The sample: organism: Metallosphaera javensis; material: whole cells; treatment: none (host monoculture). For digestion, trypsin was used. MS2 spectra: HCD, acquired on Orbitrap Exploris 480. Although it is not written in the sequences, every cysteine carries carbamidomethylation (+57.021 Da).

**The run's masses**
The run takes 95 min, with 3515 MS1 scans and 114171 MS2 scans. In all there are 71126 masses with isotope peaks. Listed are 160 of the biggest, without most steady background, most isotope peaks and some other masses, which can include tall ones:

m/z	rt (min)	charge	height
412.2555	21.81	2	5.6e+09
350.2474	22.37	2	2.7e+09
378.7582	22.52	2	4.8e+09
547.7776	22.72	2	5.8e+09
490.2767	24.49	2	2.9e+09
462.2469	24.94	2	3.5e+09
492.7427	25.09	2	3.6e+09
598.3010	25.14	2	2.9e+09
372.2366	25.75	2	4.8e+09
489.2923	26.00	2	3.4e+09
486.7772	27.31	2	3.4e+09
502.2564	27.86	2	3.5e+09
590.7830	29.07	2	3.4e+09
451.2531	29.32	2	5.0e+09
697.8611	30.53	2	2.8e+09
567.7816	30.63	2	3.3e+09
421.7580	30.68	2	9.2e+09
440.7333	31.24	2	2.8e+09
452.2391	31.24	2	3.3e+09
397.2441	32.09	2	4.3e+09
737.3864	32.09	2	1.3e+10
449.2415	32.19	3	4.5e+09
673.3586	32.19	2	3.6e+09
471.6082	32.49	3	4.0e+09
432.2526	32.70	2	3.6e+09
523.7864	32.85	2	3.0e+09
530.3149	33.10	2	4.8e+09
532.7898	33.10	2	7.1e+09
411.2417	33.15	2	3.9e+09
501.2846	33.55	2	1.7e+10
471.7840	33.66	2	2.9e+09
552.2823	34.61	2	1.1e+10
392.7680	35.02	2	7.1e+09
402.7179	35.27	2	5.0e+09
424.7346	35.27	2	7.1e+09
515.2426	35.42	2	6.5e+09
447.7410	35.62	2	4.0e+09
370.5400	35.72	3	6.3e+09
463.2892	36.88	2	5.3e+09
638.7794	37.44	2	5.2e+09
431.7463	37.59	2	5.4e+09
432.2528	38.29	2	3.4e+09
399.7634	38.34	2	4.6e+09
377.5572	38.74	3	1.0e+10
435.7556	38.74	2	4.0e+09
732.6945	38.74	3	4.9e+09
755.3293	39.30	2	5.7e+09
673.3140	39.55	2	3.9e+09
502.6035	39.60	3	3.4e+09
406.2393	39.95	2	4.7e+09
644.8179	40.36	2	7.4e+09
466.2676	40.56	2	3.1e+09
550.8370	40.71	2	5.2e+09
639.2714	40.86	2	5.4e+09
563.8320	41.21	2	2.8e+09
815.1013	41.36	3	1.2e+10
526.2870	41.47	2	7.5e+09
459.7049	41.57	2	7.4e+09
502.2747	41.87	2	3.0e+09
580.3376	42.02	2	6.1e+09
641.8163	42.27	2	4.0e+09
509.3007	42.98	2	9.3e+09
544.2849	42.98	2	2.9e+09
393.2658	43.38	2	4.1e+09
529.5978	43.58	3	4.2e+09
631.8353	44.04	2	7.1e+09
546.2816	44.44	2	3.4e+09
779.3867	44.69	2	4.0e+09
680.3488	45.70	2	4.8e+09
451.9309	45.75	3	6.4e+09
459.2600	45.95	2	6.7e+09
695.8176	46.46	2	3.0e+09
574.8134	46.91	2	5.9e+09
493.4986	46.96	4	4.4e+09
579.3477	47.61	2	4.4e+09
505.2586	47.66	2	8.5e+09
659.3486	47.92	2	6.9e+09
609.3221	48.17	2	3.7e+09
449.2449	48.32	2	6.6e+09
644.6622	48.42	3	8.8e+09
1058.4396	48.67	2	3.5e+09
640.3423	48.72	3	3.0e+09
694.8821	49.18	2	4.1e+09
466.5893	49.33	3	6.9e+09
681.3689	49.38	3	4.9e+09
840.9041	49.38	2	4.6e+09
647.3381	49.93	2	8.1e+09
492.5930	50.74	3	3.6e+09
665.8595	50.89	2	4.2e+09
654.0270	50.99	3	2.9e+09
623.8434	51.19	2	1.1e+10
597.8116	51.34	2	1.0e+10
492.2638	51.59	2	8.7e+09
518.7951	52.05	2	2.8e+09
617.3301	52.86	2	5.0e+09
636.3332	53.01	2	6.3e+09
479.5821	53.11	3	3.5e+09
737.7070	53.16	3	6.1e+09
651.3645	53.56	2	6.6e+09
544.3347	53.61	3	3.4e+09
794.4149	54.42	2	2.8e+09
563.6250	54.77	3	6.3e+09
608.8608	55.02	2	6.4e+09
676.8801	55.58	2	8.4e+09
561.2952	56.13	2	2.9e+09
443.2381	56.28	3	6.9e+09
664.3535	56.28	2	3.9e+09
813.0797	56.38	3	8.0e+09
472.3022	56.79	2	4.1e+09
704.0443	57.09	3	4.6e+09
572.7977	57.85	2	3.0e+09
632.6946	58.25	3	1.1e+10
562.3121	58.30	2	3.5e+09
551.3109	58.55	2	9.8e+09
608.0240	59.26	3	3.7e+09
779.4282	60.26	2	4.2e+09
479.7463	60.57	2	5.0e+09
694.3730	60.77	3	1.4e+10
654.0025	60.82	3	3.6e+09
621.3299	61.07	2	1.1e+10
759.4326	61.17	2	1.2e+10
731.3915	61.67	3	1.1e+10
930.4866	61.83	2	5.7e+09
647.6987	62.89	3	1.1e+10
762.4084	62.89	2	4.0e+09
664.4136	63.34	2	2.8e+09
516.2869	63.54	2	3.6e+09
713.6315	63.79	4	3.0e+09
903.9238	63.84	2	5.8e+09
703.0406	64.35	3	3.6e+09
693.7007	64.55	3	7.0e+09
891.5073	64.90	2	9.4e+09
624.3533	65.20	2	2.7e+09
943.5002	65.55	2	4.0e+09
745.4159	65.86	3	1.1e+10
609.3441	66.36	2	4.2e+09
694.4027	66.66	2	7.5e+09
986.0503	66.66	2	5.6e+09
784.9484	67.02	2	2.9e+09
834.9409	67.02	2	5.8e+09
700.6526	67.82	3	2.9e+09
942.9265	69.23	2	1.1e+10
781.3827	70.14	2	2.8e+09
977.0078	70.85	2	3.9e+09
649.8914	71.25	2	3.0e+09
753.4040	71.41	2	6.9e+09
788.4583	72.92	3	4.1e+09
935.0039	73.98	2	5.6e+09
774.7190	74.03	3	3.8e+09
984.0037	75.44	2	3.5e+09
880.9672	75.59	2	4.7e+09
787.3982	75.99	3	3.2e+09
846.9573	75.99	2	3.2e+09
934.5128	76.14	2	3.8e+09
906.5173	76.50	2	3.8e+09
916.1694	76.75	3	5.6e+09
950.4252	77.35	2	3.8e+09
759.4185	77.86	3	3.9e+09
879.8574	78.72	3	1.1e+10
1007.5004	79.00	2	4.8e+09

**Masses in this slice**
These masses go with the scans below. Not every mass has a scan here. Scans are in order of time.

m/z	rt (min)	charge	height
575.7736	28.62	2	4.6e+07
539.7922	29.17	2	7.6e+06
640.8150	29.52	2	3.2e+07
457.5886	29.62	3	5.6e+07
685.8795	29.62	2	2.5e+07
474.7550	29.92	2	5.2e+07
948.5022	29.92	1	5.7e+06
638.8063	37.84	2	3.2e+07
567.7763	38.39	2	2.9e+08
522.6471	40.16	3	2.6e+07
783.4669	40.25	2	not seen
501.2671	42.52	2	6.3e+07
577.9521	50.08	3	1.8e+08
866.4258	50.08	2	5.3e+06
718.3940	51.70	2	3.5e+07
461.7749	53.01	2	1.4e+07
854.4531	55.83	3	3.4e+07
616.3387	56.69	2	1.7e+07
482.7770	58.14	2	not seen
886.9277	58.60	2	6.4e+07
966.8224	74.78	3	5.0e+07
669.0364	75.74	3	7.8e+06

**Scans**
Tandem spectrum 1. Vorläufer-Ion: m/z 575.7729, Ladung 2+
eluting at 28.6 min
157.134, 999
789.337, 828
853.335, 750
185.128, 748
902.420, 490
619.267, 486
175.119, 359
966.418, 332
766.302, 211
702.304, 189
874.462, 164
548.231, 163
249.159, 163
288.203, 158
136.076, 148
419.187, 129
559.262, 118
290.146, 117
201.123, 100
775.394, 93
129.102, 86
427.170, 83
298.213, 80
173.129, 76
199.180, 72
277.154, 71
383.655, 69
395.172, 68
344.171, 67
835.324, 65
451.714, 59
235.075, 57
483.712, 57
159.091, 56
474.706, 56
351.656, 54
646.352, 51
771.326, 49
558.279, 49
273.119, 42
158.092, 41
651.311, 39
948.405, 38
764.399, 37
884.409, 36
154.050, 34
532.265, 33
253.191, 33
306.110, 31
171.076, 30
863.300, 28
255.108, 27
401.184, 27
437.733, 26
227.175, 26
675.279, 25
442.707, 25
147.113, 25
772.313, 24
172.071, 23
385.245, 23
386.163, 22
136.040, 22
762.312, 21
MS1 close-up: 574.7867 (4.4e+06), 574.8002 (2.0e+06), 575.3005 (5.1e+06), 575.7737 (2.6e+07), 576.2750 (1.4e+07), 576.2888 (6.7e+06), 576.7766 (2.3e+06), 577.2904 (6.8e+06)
Explained peaks:
y1 +R: 175.12
y2 +D: 290.15
y3 +E: 419.19
y4 +E: 548.23
y5 +A: 619.27
y6 +M[Oxidation]: 766.30
y6^2: 383.66
y7 +S: 853.34
y7^2: 427.17
y8 +L: 966.42
y8^2: 483.71
b2 +AL: 185.13
b3 +L: 298.21
b4 +S: 385.25
y1-17: 158.09
y2-17: 273.12
y6-64: 702.30
y6-64^2: 351.66
y7-64: 789.34
y7-18: 835.32
y7-64^2: 395.17
y8-64: 902.42
y8-18: 948.41
y8-64^2: 451.71
y8-18^2: 474.71
a2: 157.13
internal-LS-28: 173.13
internal-LL-28: 199.18
internal-LS: 201.12
internal-LL: 227.18
internal-SM[Oxidation]: 235.08
internal-SM[Oxidation]A: 306.11
Candidate: ALLSM[Oxidation]AEEDR
How sure: secure

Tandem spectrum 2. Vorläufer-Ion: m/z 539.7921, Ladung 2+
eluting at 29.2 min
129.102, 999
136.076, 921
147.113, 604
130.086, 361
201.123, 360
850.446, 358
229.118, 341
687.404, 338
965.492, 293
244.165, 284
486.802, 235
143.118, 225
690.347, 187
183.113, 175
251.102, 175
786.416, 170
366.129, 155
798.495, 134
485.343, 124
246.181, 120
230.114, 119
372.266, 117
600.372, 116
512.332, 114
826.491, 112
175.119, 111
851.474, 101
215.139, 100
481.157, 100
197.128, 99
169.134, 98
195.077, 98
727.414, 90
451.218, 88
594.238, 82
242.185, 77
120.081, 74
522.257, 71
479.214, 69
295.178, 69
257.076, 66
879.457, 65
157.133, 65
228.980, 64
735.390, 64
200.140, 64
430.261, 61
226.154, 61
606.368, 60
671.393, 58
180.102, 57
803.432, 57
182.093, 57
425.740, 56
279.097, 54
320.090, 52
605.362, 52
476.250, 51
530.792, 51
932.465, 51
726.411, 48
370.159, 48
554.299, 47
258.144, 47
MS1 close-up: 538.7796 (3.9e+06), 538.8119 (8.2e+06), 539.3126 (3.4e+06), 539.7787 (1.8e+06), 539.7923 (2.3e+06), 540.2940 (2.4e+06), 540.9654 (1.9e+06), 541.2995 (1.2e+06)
Explained peaks:
y1 +K: 147.11
y2 +P: 244.17
y4 +IK: 485.34
y5 +D: 600.37
y6 +S: 687.40
y7^2 +Y: 425.74
y8 +D: 965.49
b2 +LD: 229.12
b4 +YS: 479.21
b5 +D: 594.24
b8 +IKP: 932.47
y1-18: 129.10
y1-17: 130.09
y2-18: 226.15
a2: 201.12
a4: 451.22
precursor-18^2: 530.79
internal-IK: 242.19
internal-YS: 251.10
internal-DY: 279.10
internal-DYS: 366.13
internal-DYSD: 481.16
immonium Y: 136.08
Candidate: LDYSDIKPK
How sure: secure

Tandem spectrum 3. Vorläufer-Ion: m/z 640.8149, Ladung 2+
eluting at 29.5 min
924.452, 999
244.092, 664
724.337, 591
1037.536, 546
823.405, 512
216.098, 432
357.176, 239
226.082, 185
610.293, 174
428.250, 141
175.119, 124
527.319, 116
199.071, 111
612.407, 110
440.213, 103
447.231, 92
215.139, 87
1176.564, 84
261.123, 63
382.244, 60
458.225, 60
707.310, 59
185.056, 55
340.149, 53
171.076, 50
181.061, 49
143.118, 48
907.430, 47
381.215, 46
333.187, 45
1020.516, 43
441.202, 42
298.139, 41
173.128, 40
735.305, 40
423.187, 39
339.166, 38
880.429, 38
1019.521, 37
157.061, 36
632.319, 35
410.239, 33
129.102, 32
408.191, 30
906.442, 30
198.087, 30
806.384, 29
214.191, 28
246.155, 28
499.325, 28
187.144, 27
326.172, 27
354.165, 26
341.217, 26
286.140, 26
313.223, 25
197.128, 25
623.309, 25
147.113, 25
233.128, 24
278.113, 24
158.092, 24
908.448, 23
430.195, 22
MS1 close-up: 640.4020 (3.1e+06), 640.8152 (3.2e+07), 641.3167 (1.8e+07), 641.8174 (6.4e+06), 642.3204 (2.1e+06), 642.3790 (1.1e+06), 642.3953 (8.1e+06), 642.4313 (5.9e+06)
Explained peaks:
y1 +R: 175.12
y2 +A: 246.16
y3 +S: 333.19
y4 +N: 447.23
y5 +Y: 610.29
y6 +N: 724.34
y7 +V: 823.41
y8 +T: 924.45
y9 +L: 1037.54
b2 +NE: 244.09
b3 +L: 357.18
b4 +T: 458.23
y1-17: 158.09
y6-17: 707.31
y7-17: 806.38
y8-18: 906.44
y8-17: 907.43
y9-18: 1019.52
y9-17: 1020.52
b2-18: 226.08
b3-18: 339.17
b3-17: 340.15
b4-18: 440.21
b4-17: 441.20
a2: 216.10
internal-LT-28: 187.14
internal-LT-18: 197.13
internal-LT: 215.14
internal-NY: 278.11
internal-LTVN: 428.25
Candidate: NELTVNYNSAR
How sure: secure

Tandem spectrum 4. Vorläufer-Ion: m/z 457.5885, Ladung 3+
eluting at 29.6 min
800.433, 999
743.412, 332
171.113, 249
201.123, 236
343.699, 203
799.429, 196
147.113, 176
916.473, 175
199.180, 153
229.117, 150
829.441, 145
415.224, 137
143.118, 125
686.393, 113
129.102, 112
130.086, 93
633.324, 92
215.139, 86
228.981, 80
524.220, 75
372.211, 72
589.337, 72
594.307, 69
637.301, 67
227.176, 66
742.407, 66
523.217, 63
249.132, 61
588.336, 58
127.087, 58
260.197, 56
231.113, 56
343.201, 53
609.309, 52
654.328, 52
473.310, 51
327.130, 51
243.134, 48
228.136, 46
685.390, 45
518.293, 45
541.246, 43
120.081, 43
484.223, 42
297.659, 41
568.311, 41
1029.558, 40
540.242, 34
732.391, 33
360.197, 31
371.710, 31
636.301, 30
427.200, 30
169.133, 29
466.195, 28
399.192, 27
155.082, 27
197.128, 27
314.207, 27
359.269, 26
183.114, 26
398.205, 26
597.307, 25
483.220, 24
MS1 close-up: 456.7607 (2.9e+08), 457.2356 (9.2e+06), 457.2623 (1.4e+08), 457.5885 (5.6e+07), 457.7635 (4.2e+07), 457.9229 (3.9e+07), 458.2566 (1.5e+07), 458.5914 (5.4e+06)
Explained peaks:
y1 +K: 147.11
y4 +QKD: 518.29
y5 +N[Deamidated]: 633.32
y6 +V: 732.39
y7 +P: 829.44
y7^2: 415.22
y8 +S: 916.47
y9 +I: 1029.56
b2 +VE: 229.12
y1-18: 129.10
y1-17: 130.09
a2: 201.12
a3: 314.21
internal-PVN[Deamidated]QK: 568.31
Candidate: VEIISPVN[Deamidated]QKDK
How sure: probable

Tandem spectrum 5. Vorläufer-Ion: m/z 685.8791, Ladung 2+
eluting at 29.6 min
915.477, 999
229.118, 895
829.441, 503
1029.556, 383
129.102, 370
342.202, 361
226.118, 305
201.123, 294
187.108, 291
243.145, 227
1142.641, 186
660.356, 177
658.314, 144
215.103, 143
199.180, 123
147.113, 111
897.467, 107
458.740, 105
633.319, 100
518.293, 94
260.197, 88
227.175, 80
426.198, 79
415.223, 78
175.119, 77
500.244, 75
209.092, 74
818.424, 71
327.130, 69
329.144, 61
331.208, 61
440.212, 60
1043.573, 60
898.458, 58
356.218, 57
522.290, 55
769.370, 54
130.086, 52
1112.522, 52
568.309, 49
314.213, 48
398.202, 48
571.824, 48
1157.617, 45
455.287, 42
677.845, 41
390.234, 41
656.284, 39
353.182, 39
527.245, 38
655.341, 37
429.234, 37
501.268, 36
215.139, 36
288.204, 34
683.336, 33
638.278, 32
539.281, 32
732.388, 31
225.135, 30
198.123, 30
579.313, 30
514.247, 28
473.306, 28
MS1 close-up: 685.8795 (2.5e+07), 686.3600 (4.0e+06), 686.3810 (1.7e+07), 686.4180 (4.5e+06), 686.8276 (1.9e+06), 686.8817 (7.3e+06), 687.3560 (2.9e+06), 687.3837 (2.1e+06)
The same neutral mass as scan 4, at another charge and at about the same time. Recurring here: scan 4's b2, y1, y4, y5, y6, y7, y7^2 and y9.
Explained peaks:
y1 +K: 147.11
y3 +KD: 390.23
y4 +Q: 518.29
y5 +N[Deamidated]: 633.32
y6 +V: 732.39
y7 +P: 829.44
y7^2: 415.22
y8^2 +S: 458.74
y9 +I: 1029.56
y10 +I: 1142.64
y10^2: 571.82
b2 +VE: 229.12
b3 +I: 342.20
b4 +I: 455.29
y1-18: 129.10
y1-17: 130.09
y4-17: 501.27
y8-18: 898.46
a2: 201.12
internal-VN[Deamidated]-28: 187.11
internal-II-28: 199.18
internal-VN[Deamidated]: 215.10
internal-II: 227.18
internal-EII: 356.22
internal-PVN[Deamidated]Q: 440.21
internal-PVN[Deamidated]QK: 568.31
internal-PVN[Deamidated]QKD: 683.34
Candidate: VEIISPVN[Deamidated]QKDK
How sure: probable

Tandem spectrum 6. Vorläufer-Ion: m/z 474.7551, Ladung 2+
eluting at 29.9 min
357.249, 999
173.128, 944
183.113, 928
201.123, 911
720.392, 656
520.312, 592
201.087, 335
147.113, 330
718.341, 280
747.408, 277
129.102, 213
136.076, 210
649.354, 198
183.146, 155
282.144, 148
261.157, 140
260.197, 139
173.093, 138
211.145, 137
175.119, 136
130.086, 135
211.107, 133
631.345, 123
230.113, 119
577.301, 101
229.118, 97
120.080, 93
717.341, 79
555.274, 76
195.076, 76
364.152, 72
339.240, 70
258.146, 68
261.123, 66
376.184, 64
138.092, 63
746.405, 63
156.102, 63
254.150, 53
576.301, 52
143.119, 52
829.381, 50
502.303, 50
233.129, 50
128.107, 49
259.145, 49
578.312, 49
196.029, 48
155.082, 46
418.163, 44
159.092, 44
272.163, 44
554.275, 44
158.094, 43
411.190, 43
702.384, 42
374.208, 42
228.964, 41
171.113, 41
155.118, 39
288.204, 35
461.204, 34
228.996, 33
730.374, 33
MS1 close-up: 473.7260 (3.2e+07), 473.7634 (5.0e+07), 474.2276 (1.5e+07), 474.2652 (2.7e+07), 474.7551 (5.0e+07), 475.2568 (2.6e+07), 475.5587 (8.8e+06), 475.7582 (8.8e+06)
Explained peaks:
y1 +K: 147.11
y2 +L: 260.20
y3 +P: 357.25
y4 +Y: 520.31
y5 +E: 649.35
y6 +A: 720.39
b2 +EV: 229.12
y1-18: 129.10
y1-17: 130.09
y3-18: 339.24
y4-18: 502.30
y5-18: 631.35
y6-18: 702.38
b2-18: 211.11
b3-18: 282.14
b4-18: 411.19
a2: 201.12
a3: 272.16
internal-VA-28: 143.12
internal-VA: 171.11
internal-AE-28: 173.09
internal-AE: 201.09
internal-PL: 211.15
internal-YP-28: 233.13
internal-YP: 261.12
internal-AEY: 364.15
internal-YPL: 374.21
internal-AEYP: 461.20
immonium Y: 136.08
Candidate: EVAEYPLK
How sure: secure

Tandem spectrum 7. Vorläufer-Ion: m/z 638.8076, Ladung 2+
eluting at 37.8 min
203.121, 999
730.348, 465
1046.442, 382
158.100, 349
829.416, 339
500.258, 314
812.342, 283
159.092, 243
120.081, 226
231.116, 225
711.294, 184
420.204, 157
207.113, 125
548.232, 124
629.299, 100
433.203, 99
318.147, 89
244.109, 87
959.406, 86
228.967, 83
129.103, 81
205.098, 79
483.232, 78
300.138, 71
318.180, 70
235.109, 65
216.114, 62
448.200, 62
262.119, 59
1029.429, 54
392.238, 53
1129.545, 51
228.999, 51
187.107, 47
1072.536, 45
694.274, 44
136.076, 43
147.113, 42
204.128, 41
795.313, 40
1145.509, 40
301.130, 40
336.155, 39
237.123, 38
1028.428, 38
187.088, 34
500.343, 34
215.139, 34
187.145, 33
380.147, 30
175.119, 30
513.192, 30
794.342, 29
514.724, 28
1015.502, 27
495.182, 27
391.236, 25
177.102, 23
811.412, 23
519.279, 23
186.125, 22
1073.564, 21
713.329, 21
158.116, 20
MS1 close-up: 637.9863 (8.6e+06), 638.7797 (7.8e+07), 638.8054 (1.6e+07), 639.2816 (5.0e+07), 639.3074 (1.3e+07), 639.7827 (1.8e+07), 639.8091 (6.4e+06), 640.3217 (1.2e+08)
Explained peaks:
y1 +R: 175.12
y4 +PNN: 500.26
y5 +E: 629.30
y6 +T: 730.35
y7 +V: 829.42
y8 +W: 1015.50
y10 +GG: 1129.55
b2 +FG: 205.10
b3 +G: 262.12
b4 +W: 448.20
y4-17: 483.23
y6-17: 713.33
y7-18: 811.41
b2-18: 187.09
b3-18: 244.11
a2: 177.10
a4: 420.20
internal-GGW: 301.13
immonium F: 120.08
immonium W: 159.09
Candidate: FGGWVTEPNNR
How sure: secure
Probable co-eluting peptide: MVSFTYDDNGK [z=2] - y1 147.11, b2 231.12, b3 318.15, y3 318.18, y4 433.20, y5 548.23, y6 711.29, y7 812.34, y8 959.41, y9 1046.44, y10 1145.51

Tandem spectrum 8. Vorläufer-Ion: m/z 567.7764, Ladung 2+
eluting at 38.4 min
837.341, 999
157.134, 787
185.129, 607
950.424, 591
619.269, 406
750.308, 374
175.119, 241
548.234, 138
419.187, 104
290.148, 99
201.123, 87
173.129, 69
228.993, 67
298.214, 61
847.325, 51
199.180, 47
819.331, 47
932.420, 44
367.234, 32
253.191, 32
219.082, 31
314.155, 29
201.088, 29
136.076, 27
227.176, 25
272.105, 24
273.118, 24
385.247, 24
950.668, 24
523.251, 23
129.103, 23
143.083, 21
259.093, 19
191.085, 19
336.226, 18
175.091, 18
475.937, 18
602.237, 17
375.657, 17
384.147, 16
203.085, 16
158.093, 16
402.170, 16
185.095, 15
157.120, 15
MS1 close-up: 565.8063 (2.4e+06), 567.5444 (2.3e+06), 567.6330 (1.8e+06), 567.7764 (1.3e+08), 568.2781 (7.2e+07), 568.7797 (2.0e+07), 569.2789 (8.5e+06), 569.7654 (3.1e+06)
Against scan 1, the neutral mass is about 15.99 Da lighter. The peaks in common include scan 1's b2, b3, b4, y1, y2, y3, y4 and y5. Shifted by that mass, divided by the ion's charge: that scan's y6 to 750.31, y6^2 to 375.66, y7 to 837.34, y8 to 950.42.
Explained peaks:
y1 +R: 175.12
y2 +D: 290.15
y3 +E: 419.19
y4 +E: 548.23
y5 +A: 619.27
y6 +M: 750.31
y6^2: 375.66
y7 +S: 837.34
y8 +L: 950.42
b2 +AL: 185.13
b3 +L: 298.21
b4 +S: 385.25
y1-17: 158.09
y2-17: 273.12
y5-17: 602.24
y7-18: 819.33
y8-18: 932.42
y9-18^2: 523.25
b4-18: 367.23
a2: 157.13
internal-LS-28: 173.13
internal-MA-28: 175.09
internal-SM-28: 191.09
internal-LL-28: 199.18
internal-AE: 201.09
internal-LS: 201.12
internal-MA: 203.09
internal-SM: 219.08
internal-LL: 227.18
internal-EE: 259.09
Candidate: ALLSMAEEDR
How sure: secure

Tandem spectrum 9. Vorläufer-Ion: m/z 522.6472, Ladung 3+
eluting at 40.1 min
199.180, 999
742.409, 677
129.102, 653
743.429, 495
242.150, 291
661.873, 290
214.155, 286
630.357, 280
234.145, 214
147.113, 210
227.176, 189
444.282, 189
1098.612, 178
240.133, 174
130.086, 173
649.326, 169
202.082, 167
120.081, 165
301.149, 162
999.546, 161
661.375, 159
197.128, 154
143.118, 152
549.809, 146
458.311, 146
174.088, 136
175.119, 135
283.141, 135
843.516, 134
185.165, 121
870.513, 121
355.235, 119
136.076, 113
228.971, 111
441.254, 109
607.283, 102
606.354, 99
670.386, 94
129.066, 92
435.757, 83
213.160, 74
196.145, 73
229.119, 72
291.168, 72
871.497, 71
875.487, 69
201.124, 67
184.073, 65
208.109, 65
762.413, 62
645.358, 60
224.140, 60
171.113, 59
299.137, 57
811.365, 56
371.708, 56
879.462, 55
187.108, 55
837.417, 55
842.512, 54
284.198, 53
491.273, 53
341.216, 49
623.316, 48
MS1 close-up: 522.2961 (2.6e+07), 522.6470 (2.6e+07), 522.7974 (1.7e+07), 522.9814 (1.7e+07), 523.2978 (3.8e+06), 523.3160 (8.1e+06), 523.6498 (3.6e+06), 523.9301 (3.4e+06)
Explained peaks:
y1 +K: 147.11
y2 +S: 234.15
y4 +PL: 444.28
y6 +SN: 645.36
y7 +P: 742.41
y7^2: 371.71
y8 +K: 870.51
y8^2: 435.76
y9 +E: 999.55
y10 +V: 1098.61
y10^2: 549.81
y11^2 +I: 606.35
y12^2 +Q: 670.39
b2 +LI: 227.18
b3 +Q: 355.24
y1-18: 129.10
y1-17: 130.09
y9-18^2: 491.27
y12-18^2: 661.38
y12-17^2: 661.87
a2: 199.18
internal-SN-28: 174.09
internal-SN-18: 184.07
internal-IV-28: 185.17
internal-LS: 201.12
internal-SN: 202.08
internal-IV: 213.16
internal-IQ-28: 214.16
internal-VE: 229.12
internal-IQ: 242.15
internal-PSN: 299.14
internal-QIV: 341.22
Candidate: LIQIVEKPSNPLSK
How sure: secure

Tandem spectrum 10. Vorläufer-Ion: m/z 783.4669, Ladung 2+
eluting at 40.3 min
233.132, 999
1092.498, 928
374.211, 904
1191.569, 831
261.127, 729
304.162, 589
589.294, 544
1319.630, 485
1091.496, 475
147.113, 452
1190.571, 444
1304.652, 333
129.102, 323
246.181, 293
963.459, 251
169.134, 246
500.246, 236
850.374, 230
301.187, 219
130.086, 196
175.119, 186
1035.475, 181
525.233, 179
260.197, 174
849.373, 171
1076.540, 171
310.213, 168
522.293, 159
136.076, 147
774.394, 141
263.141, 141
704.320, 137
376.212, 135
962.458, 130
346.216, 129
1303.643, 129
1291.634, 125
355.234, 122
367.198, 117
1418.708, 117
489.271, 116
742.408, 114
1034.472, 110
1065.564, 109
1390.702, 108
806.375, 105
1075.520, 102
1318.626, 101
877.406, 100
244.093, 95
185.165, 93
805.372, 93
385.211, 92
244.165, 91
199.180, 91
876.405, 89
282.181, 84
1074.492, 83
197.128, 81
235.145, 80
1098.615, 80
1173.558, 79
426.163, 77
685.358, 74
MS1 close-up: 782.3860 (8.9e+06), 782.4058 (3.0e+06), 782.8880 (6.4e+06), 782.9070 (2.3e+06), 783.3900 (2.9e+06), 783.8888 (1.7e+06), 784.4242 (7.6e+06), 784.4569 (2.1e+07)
The same neutral mass as scan 9, at another charge and at about the same time. The peaks in common include that scan's b3, y1, y7 and y10.
Explained peaks:
y1 +K: 147.11
y7: 742.41
y10 +VEK: 1098.62
b3 +LIQ: 355.23
y1-18: 129.10
y1-17: 130.09
a2: 199.18
Candidate: LIQIVEKPSNPLSK
How sure: probable

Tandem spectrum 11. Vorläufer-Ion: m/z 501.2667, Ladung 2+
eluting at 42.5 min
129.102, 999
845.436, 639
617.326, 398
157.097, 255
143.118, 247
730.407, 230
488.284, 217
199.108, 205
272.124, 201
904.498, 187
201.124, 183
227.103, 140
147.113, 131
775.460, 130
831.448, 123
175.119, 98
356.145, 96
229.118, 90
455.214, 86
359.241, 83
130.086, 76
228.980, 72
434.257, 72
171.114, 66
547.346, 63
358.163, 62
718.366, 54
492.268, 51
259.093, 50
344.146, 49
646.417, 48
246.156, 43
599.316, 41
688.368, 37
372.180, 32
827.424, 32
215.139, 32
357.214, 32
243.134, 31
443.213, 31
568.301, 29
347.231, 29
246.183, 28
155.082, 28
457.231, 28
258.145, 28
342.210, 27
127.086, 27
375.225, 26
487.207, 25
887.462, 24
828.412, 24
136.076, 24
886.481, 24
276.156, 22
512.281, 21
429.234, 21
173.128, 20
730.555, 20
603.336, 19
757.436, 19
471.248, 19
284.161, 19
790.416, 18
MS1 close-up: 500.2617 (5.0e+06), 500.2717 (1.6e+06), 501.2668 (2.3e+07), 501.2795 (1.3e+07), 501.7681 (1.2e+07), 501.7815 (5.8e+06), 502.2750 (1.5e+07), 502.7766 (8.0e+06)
Explained peaks: nothing assigned
Candidate: no peptide assigned

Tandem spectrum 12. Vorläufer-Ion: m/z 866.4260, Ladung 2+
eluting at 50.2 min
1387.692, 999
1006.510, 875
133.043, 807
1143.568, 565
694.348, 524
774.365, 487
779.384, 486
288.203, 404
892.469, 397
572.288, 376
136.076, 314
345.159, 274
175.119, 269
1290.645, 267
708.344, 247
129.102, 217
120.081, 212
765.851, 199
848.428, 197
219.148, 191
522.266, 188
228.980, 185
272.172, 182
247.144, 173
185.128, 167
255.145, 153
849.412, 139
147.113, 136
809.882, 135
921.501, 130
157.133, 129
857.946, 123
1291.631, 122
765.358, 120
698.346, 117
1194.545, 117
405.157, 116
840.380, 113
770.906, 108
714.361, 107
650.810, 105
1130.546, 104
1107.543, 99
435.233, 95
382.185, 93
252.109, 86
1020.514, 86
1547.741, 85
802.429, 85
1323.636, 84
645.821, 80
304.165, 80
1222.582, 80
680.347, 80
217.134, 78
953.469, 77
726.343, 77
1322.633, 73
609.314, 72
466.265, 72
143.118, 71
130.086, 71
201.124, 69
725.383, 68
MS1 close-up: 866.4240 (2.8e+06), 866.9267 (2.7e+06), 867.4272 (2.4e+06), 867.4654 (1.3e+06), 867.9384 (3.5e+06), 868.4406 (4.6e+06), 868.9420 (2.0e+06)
Explained peaks:
y1 +R: 175.12
y2 +P: 272.17
y3 +Y: 435.23
y4 +S: 522.27
y5 +W: 708.34
y6 +A: 779.38
y7 +I: 892.47
y8 +N: 1006.51
y9 +H: 1143.57
y9^2: 572.29
y10 +F: 1290.65
y10^2: 645.82
y11 +P: 1387.69
y11^2: 694.35
y12^2 +C: 774.37
y13^2 +A: 809.88
b2 +IA: 185.13
b3 +C: 345.16
b6 +PFH: 726.34
b7 +N: 840.38
b8 +I: 953.47
y2-17: 255.15
y12-18^2: 765.36
y12-17^2: 765.85
a2: 157.13
a6: 698.35
internal-HN: 252.11
internal-PFH: 382.19
internal-CPF: 405.16
internal-PFHNI: 609.31
internal-PFHNIA: 680.35
immonium F: 120.08
immonium C(cam): 133.04
immonium Y: 136.08
Candidate: IACPFHNIAWSYPR
How sure: secure

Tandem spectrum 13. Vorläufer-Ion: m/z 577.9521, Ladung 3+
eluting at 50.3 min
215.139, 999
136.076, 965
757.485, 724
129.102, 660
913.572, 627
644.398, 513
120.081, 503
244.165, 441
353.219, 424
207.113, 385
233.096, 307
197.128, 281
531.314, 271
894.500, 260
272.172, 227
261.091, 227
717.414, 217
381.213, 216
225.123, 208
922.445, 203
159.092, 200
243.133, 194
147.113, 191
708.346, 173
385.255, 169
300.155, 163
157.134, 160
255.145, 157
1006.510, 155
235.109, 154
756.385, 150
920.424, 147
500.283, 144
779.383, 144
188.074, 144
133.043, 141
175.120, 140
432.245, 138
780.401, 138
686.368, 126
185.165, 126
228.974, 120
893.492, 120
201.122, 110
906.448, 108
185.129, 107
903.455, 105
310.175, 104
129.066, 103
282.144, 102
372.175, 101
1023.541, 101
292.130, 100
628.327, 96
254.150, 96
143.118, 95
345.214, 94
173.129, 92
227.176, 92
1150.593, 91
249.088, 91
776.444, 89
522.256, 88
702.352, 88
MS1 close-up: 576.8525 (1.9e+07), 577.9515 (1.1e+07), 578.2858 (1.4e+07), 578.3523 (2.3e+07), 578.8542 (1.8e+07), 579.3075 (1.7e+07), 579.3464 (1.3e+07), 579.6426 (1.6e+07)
Same neutral mass as scan 12, in a different charge state and at about the same time. Recurring here: that scan's b2, y1, y2, y5, y6 and y8.
Explained peaks:
y1 +R: 175.12
y2 +P: 272.17
y5 +WSY: 708.35
y6 +A: 779.38
y8 +NI: 1006.51
b2 +IA: 185.13
y2-17: 255.15
a2: 157.13
immonium F: 120.08
immonium C(cam): 133.04
immonium Y: 136.08
immonium W: 159.09
Candidate: IACPFHNIAWSYPR
How sure: probable
Probable co-eluting peptide: EIGVIIVSTPK [z=2] - y1 147.11, b2 243.13, y2 244.17, b3 300.16, y3 345.21, y4 432.25, y5 531.31, y6 644.40, y7 757.49, y9 913.57

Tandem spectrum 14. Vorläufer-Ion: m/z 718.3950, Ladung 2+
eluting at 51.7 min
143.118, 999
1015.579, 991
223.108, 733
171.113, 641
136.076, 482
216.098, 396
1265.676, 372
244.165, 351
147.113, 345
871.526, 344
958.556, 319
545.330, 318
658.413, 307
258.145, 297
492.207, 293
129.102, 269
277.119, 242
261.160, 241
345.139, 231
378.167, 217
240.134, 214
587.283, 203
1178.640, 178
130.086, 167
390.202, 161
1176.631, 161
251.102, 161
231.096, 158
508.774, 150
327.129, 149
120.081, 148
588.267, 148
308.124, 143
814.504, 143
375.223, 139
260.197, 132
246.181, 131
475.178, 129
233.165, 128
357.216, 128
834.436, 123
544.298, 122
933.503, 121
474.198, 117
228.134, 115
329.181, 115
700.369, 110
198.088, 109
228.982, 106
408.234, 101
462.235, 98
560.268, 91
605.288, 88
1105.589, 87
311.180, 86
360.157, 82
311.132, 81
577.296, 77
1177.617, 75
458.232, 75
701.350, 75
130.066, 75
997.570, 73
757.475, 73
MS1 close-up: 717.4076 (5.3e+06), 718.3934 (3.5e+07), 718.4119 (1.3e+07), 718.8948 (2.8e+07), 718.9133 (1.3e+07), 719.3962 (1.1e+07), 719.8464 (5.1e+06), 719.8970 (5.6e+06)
Explained peaks:
y1 +K: 147.11
y2 +V: 246.18
y3 +E: 375.22
y5 +GI: 545.33
y6 +L: 658.41
y7 +V: 757.48
y8 +G: 814.50
y9 +G: 871.53
y10 +S: 958.56
y11 +G: 1015.58
y12 +Y: 1178.64
y13 +S: 1265.68
b2 +AV: 171.11
b3 +S: 258.15
y1-18: 129.10
y1-17: 130.09
y3-18: 357.22
y11-18: 997.57
b3-18: 240.13
a2: 143.12
internal-SY-28: 223.11
internal-SY: 251.10
internal-SYG: 308.12
immonium Y: 136.08
Candidate: AVSYGSGGVLGIEVK
How sure: secure

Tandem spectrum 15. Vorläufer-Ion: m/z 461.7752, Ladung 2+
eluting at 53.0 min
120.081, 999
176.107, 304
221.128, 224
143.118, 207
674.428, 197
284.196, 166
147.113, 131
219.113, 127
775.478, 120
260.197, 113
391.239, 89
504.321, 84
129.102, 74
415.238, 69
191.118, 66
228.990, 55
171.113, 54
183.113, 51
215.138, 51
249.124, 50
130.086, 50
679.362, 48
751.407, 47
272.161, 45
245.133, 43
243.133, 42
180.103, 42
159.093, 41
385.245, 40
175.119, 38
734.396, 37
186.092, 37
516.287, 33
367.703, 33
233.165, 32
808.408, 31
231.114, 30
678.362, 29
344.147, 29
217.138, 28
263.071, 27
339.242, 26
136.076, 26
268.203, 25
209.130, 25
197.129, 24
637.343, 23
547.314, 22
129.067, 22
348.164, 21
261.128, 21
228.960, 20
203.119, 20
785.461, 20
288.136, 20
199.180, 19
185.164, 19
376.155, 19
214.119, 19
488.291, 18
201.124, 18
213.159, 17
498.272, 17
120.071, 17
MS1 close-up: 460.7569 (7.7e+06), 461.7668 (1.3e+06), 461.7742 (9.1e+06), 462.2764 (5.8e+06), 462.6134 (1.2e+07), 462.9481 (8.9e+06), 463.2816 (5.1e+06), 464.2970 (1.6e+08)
Explained peaks:
y1 +K: 147.11
y2 +I: 260.20
y3 +M: 391.24
y4 +L: 504.32
y6 +GI: 674.43
y7 +T: 775.48
b2 +FT: 249.12
y1-18: 129.10
y1-17: 130.09
b2-18: 231.11
b3-18: 288.14
a2: 221.13
internal-GI-28: 143.12
internal-GI: 171.11
internal-LM-28: 217.14
internal-LM: 245.13
internal-TGI: 272.16
internal-GIL: 284.20
internal-TGIL: 385.25
internal-GILM: 415.24
immonium F: 120.08
Candidate: FTGILMIK
How sure: secure

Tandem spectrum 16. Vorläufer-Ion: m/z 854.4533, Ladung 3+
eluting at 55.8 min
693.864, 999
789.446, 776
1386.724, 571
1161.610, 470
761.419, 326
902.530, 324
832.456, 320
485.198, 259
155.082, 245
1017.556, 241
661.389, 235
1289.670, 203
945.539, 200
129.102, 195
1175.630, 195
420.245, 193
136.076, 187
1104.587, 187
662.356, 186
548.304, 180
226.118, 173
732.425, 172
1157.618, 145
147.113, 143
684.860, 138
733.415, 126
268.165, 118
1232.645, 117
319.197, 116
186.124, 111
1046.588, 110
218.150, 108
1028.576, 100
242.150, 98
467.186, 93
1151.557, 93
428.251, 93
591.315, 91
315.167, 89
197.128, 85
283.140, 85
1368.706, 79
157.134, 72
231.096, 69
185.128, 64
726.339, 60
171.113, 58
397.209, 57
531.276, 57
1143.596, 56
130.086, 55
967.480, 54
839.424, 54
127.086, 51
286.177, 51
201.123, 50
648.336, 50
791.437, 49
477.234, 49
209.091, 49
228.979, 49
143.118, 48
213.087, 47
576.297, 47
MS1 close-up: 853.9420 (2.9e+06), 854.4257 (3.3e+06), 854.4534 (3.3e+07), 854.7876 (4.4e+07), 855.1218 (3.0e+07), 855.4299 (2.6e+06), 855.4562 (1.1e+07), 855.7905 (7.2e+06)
Explained peaks:
y1 +K: 147.11
y2 +A: 218.15
y3 +T: 319.20
y4 +T: 420.25
y5 +Q: 548.30
y6 +L: 661.39
y7 +A: 732.43
y8 +G: 789.45
y9 +L: 902.53
y10 +D: 1017.56
y11 +S: 1104.59
y12 +G: 1161.61
y13 +A: 1232.65
y14 +G: 1289.67
y15 +P: 1386.72
y15^2: 693.86
b2 +GK: 186.12
b3 +E: 315.17
b4 +I: 428.25
b5 +Y: 591.32
b6 +A: 662.36
b7 +V: 761.42
b8 +A: 832.46
b9 +L: 945.54
b10 +T: 1046.59
b11 +E: 1175.63
y1-18: 129.10
y1-17: 130.09
y2-17: 201.12
y5-17: 531.28
y12-18: 1143.60
y15-18: 1368.71
y15-18^2: 684.86
b10-18: 1028.58
b11-18: 1157.62
internal-PG-28: 127.09
internal-AV-28: 143.12
internal-PG: 155.08
internal-AL-28: 157.13
internal-AV: 171.11
internal-AL: 185.13
internal-TE-18: 213.09
internal-PGA: 226.12
internal-TE: 231.10
internal-LQ: 242.15
internal-ALT-18: 268.17
internal-PGAG: 283.14
internal-ALT: 286.18
internal-EIYA: 477.23
internal-PGAGSD: 485.20
immonium Y: 136.08
Candidate: GKEIYAVALTEPGAGSDLGALQTTAK
How sure: secure

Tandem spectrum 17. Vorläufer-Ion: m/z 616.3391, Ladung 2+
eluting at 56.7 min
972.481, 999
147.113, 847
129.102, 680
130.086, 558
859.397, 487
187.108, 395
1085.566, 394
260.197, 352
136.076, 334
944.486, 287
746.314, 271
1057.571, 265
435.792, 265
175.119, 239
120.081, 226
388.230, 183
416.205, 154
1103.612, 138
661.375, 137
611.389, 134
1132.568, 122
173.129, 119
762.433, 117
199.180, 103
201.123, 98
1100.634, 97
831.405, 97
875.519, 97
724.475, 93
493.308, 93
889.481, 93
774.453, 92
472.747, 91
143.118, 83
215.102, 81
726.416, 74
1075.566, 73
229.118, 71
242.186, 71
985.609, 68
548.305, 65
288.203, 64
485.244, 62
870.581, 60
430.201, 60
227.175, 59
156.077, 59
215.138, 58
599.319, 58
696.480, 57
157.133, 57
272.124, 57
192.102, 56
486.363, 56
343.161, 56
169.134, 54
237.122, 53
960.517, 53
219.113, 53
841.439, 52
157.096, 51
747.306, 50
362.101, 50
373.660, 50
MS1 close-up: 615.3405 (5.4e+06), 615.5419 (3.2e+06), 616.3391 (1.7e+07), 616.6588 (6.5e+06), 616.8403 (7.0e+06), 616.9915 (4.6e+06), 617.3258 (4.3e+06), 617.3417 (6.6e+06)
Explained peaks:
y1 +K: 147.11
y2 +L: 260.20
y4 +LL: 486.36
y7 +VRD[Methyl]: 870.58
y7^2: 435.79
y8 +D: 985.61
y8^2: 493.31
y9 +D: 1100.63
b3 +MDD: 362.10
b6 +VRD[Methyl]: 746.31
b6^2: 373.66
b7 +L: 859.40
b7^2: 430.20
b8 +L: 972.48
b9 +L: 1085.57
y1-18: 129.10
y1-17: 130.09
y2-18: 242.19
a7: 831.41
a8: 944.49
a9: 1057.57
internal-DV-28: 187.11
internal-LL-28: 199.18
internal-DV: 215.10
internal-LL: 227.18
Candidate: MDDVRD[Methyl]LLLK
How sure: favoured
Competing matches: MDDVR[Methyl]DLLLK (outside chance)
The doubt is over which residue is modified.

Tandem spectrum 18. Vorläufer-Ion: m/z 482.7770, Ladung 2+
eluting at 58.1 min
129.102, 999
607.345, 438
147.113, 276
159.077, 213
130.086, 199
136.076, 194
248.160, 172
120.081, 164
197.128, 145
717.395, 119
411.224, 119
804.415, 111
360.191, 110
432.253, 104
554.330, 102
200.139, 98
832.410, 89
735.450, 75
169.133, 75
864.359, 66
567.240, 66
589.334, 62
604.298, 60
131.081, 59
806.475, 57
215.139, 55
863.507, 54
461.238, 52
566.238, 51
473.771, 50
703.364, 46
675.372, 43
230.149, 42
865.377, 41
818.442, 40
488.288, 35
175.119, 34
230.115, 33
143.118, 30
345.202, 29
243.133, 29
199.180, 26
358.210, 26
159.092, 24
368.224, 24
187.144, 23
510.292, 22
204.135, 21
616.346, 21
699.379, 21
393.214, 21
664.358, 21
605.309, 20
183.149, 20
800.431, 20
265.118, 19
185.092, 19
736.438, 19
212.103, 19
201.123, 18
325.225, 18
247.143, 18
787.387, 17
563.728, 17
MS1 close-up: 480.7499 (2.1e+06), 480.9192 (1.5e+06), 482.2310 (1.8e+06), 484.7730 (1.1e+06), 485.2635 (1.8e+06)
Explained peaks:
y1 +K: 147.11
y2 +T: 248.16
y3 +Y: 411.22
y4 +V: 510.29
y5 +P: 607.35
y6^2 +K: 368.22
y7 +A: 806.48
y8 +G: 863.51
y8^2: 432.25
b2 +TG: 159.08
b3 +A: 230.12
b4 +K: 358.21
b6 +PV: 554.33
b7 +Y: 717.40
b8 +T: 818.44
y1-18: 129.10
y1-17: 130.09
y2-18: 230.15
y3-18: 393.21
y5-18: 589.33
b3-18: 212.10
b7-18: 699.38
b8-18: 800.43
a2: 131.08
precursor-18^2: 473.77
internal-PV-28: 169.13
internal-PV: 197.13
internal-AK: 200.14
internal-YT: 265.12
internal-KPV: 325.23
internal-PVY: 360.19
internal-PVYT: 461.24
internal-KPVY: 488.29
immonium Y: 136.08
Candidate: TGAKPVYTK
How sure: secure

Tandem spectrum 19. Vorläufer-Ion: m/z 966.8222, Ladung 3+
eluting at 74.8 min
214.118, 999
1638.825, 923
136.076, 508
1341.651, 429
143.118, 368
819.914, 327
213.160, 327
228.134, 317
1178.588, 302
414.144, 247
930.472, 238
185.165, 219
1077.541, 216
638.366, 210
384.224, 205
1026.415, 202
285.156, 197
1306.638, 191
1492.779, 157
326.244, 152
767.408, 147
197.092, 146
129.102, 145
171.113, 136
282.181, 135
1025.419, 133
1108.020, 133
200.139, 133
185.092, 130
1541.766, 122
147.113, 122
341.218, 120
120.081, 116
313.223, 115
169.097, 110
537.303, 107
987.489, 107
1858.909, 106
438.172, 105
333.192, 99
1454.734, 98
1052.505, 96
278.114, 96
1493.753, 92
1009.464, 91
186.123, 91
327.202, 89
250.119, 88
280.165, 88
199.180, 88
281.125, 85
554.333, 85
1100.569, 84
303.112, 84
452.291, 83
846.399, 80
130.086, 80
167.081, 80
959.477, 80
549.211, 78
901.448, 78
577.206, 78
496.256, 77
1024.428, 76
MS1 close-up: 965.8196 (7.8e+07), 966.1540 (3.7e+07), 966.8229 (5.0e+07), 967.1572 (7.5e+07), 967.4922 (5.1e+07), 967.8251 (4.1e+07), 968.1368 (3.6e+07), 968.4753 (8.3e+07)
Explained peaks:
y1 +K: 147.11
y2 +W: 333.19
y3 +Y: 496.26
y4 +K[Methyl]: 638.37
y5 +E: 767.41
y6 +Y: 930.47
y7 +F: 1077.54
y8 +T: 1178.59
y9 +Y: 1341.65
y10 +I: 1454.73
y11 +S: 1541.77
y12 +P: 1638.83
y12^2: 819.91
y13^2 +Y: 901.45
y14 +G: 1858.91
y17^2 +GGM: 1052.51
b2 +VN: 214.12
b3 +I: 327.20
b4 +G: 384.22
b6 +LG: 554.33
y1-18: 129.10
y1-17: 130.09
y18-17^2: 1108.02
b2-17: 197.09
b6-17: 537.30
a2: 186.12
internal-IG-28: 143.12
internal-PS-18: 167.08
internal-IG: 171.11
internal-PS: 185.09
internal-NI-28: 200.14
internal-NI: 228.13
internal-NIG: 285.16
internal-GGMG: 303.11
internal-IGLG: 341.22
immonium F: 120.08
immonium Y: 136.08
Candidate: VNIGLGIQGGMGYPSIYTFYEK[Methyl]YWK
How sure: probable

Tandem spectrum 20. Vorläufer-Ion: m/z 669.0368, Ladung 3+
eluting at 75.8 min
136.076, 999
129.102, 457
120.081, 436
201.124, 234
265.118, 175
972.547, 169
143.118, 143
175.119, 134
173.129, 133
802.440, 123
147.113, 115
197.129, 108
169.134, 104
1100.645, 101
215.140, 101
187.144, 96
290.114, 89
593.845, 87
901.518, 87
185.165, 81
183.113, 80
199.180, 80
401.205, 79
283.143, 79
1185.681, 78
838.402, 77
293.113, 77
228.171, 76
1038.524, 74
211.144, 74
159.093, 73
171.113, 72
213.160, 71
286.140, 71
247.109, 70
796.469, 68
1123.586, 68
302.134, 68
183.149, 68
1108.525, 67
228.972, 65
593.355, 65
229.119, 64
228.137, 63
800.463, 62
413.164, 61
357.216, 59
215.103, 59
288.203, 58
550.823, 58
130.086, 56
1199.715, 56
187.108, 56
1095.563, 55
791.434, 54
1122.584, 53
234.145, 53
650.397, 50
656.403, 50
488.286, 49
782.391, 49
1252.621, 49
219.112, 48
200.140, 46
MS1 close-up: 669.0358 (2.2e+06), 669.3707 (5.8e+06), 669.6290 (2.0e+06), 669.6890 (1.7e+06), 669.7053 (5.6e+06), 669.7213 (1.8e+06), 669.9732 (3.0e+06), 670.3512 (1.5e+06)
Explained peaks:
y1 +R: 175.12
y2 +L: 288.20
y4 +AE: 488.29
y7 +SQV: 802.44
y8 +V: 901.52
y9 +A: 972.55
y10 +K: 1100.65
y10^2: 550.82
y11 +V: 1199.72
y15^2: 800.46
b2 +EY: 293.11
a2: 265.12
internal-SDV: 302.13
internal-SDVV: 401.21
immonium Y: 136.08
Candidate: EYLSDVVVKAVSQVAELR
How sure: secure

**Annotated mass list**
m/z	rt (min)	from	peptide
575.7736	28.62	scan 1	ALLSM[Oxidation]AEEDR
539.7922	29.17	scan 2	LDYSDIKPK
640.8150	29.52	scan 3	NELTVNYNSAR
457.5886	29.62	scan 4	VEIISPVN[Deamidated]QKDK
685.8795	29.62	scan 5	VEIISPVN[Deamidated]QKDK
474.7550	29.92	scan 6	EVAEYPLK
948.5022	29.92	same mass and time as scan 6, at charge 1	EVAEYPLK
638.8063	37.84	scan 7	FGGWVTEPNNR
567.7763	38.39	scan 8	ALLSMAEEDR
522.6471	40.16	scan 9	LIQIVEKPSNPLSK
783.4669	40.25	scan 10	LIQIVEKPSNPLSK
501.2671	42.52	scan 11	unknown
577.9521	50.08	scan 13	IACPFHNIAWSYPR
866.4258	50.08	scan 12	IACPFHNIAWSYPR
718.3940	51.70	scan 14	AVSYGSGGVLGIEVK
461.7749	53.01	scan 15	FTGILMIK
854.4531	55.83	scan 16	GKEIYAVALTEPGAGSDLGALQTTAK
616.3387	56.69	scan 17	MDDVRD[Methyl]LLLK (site uncertain)
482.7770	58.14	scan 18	TGAKPVYTK
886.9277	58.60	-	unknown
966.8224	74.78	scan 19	VNIGLGIQGGMGYPSIYTFYEK[Methyl]YWK
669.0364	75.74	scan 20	EYLSDVVVKAVSQVAELR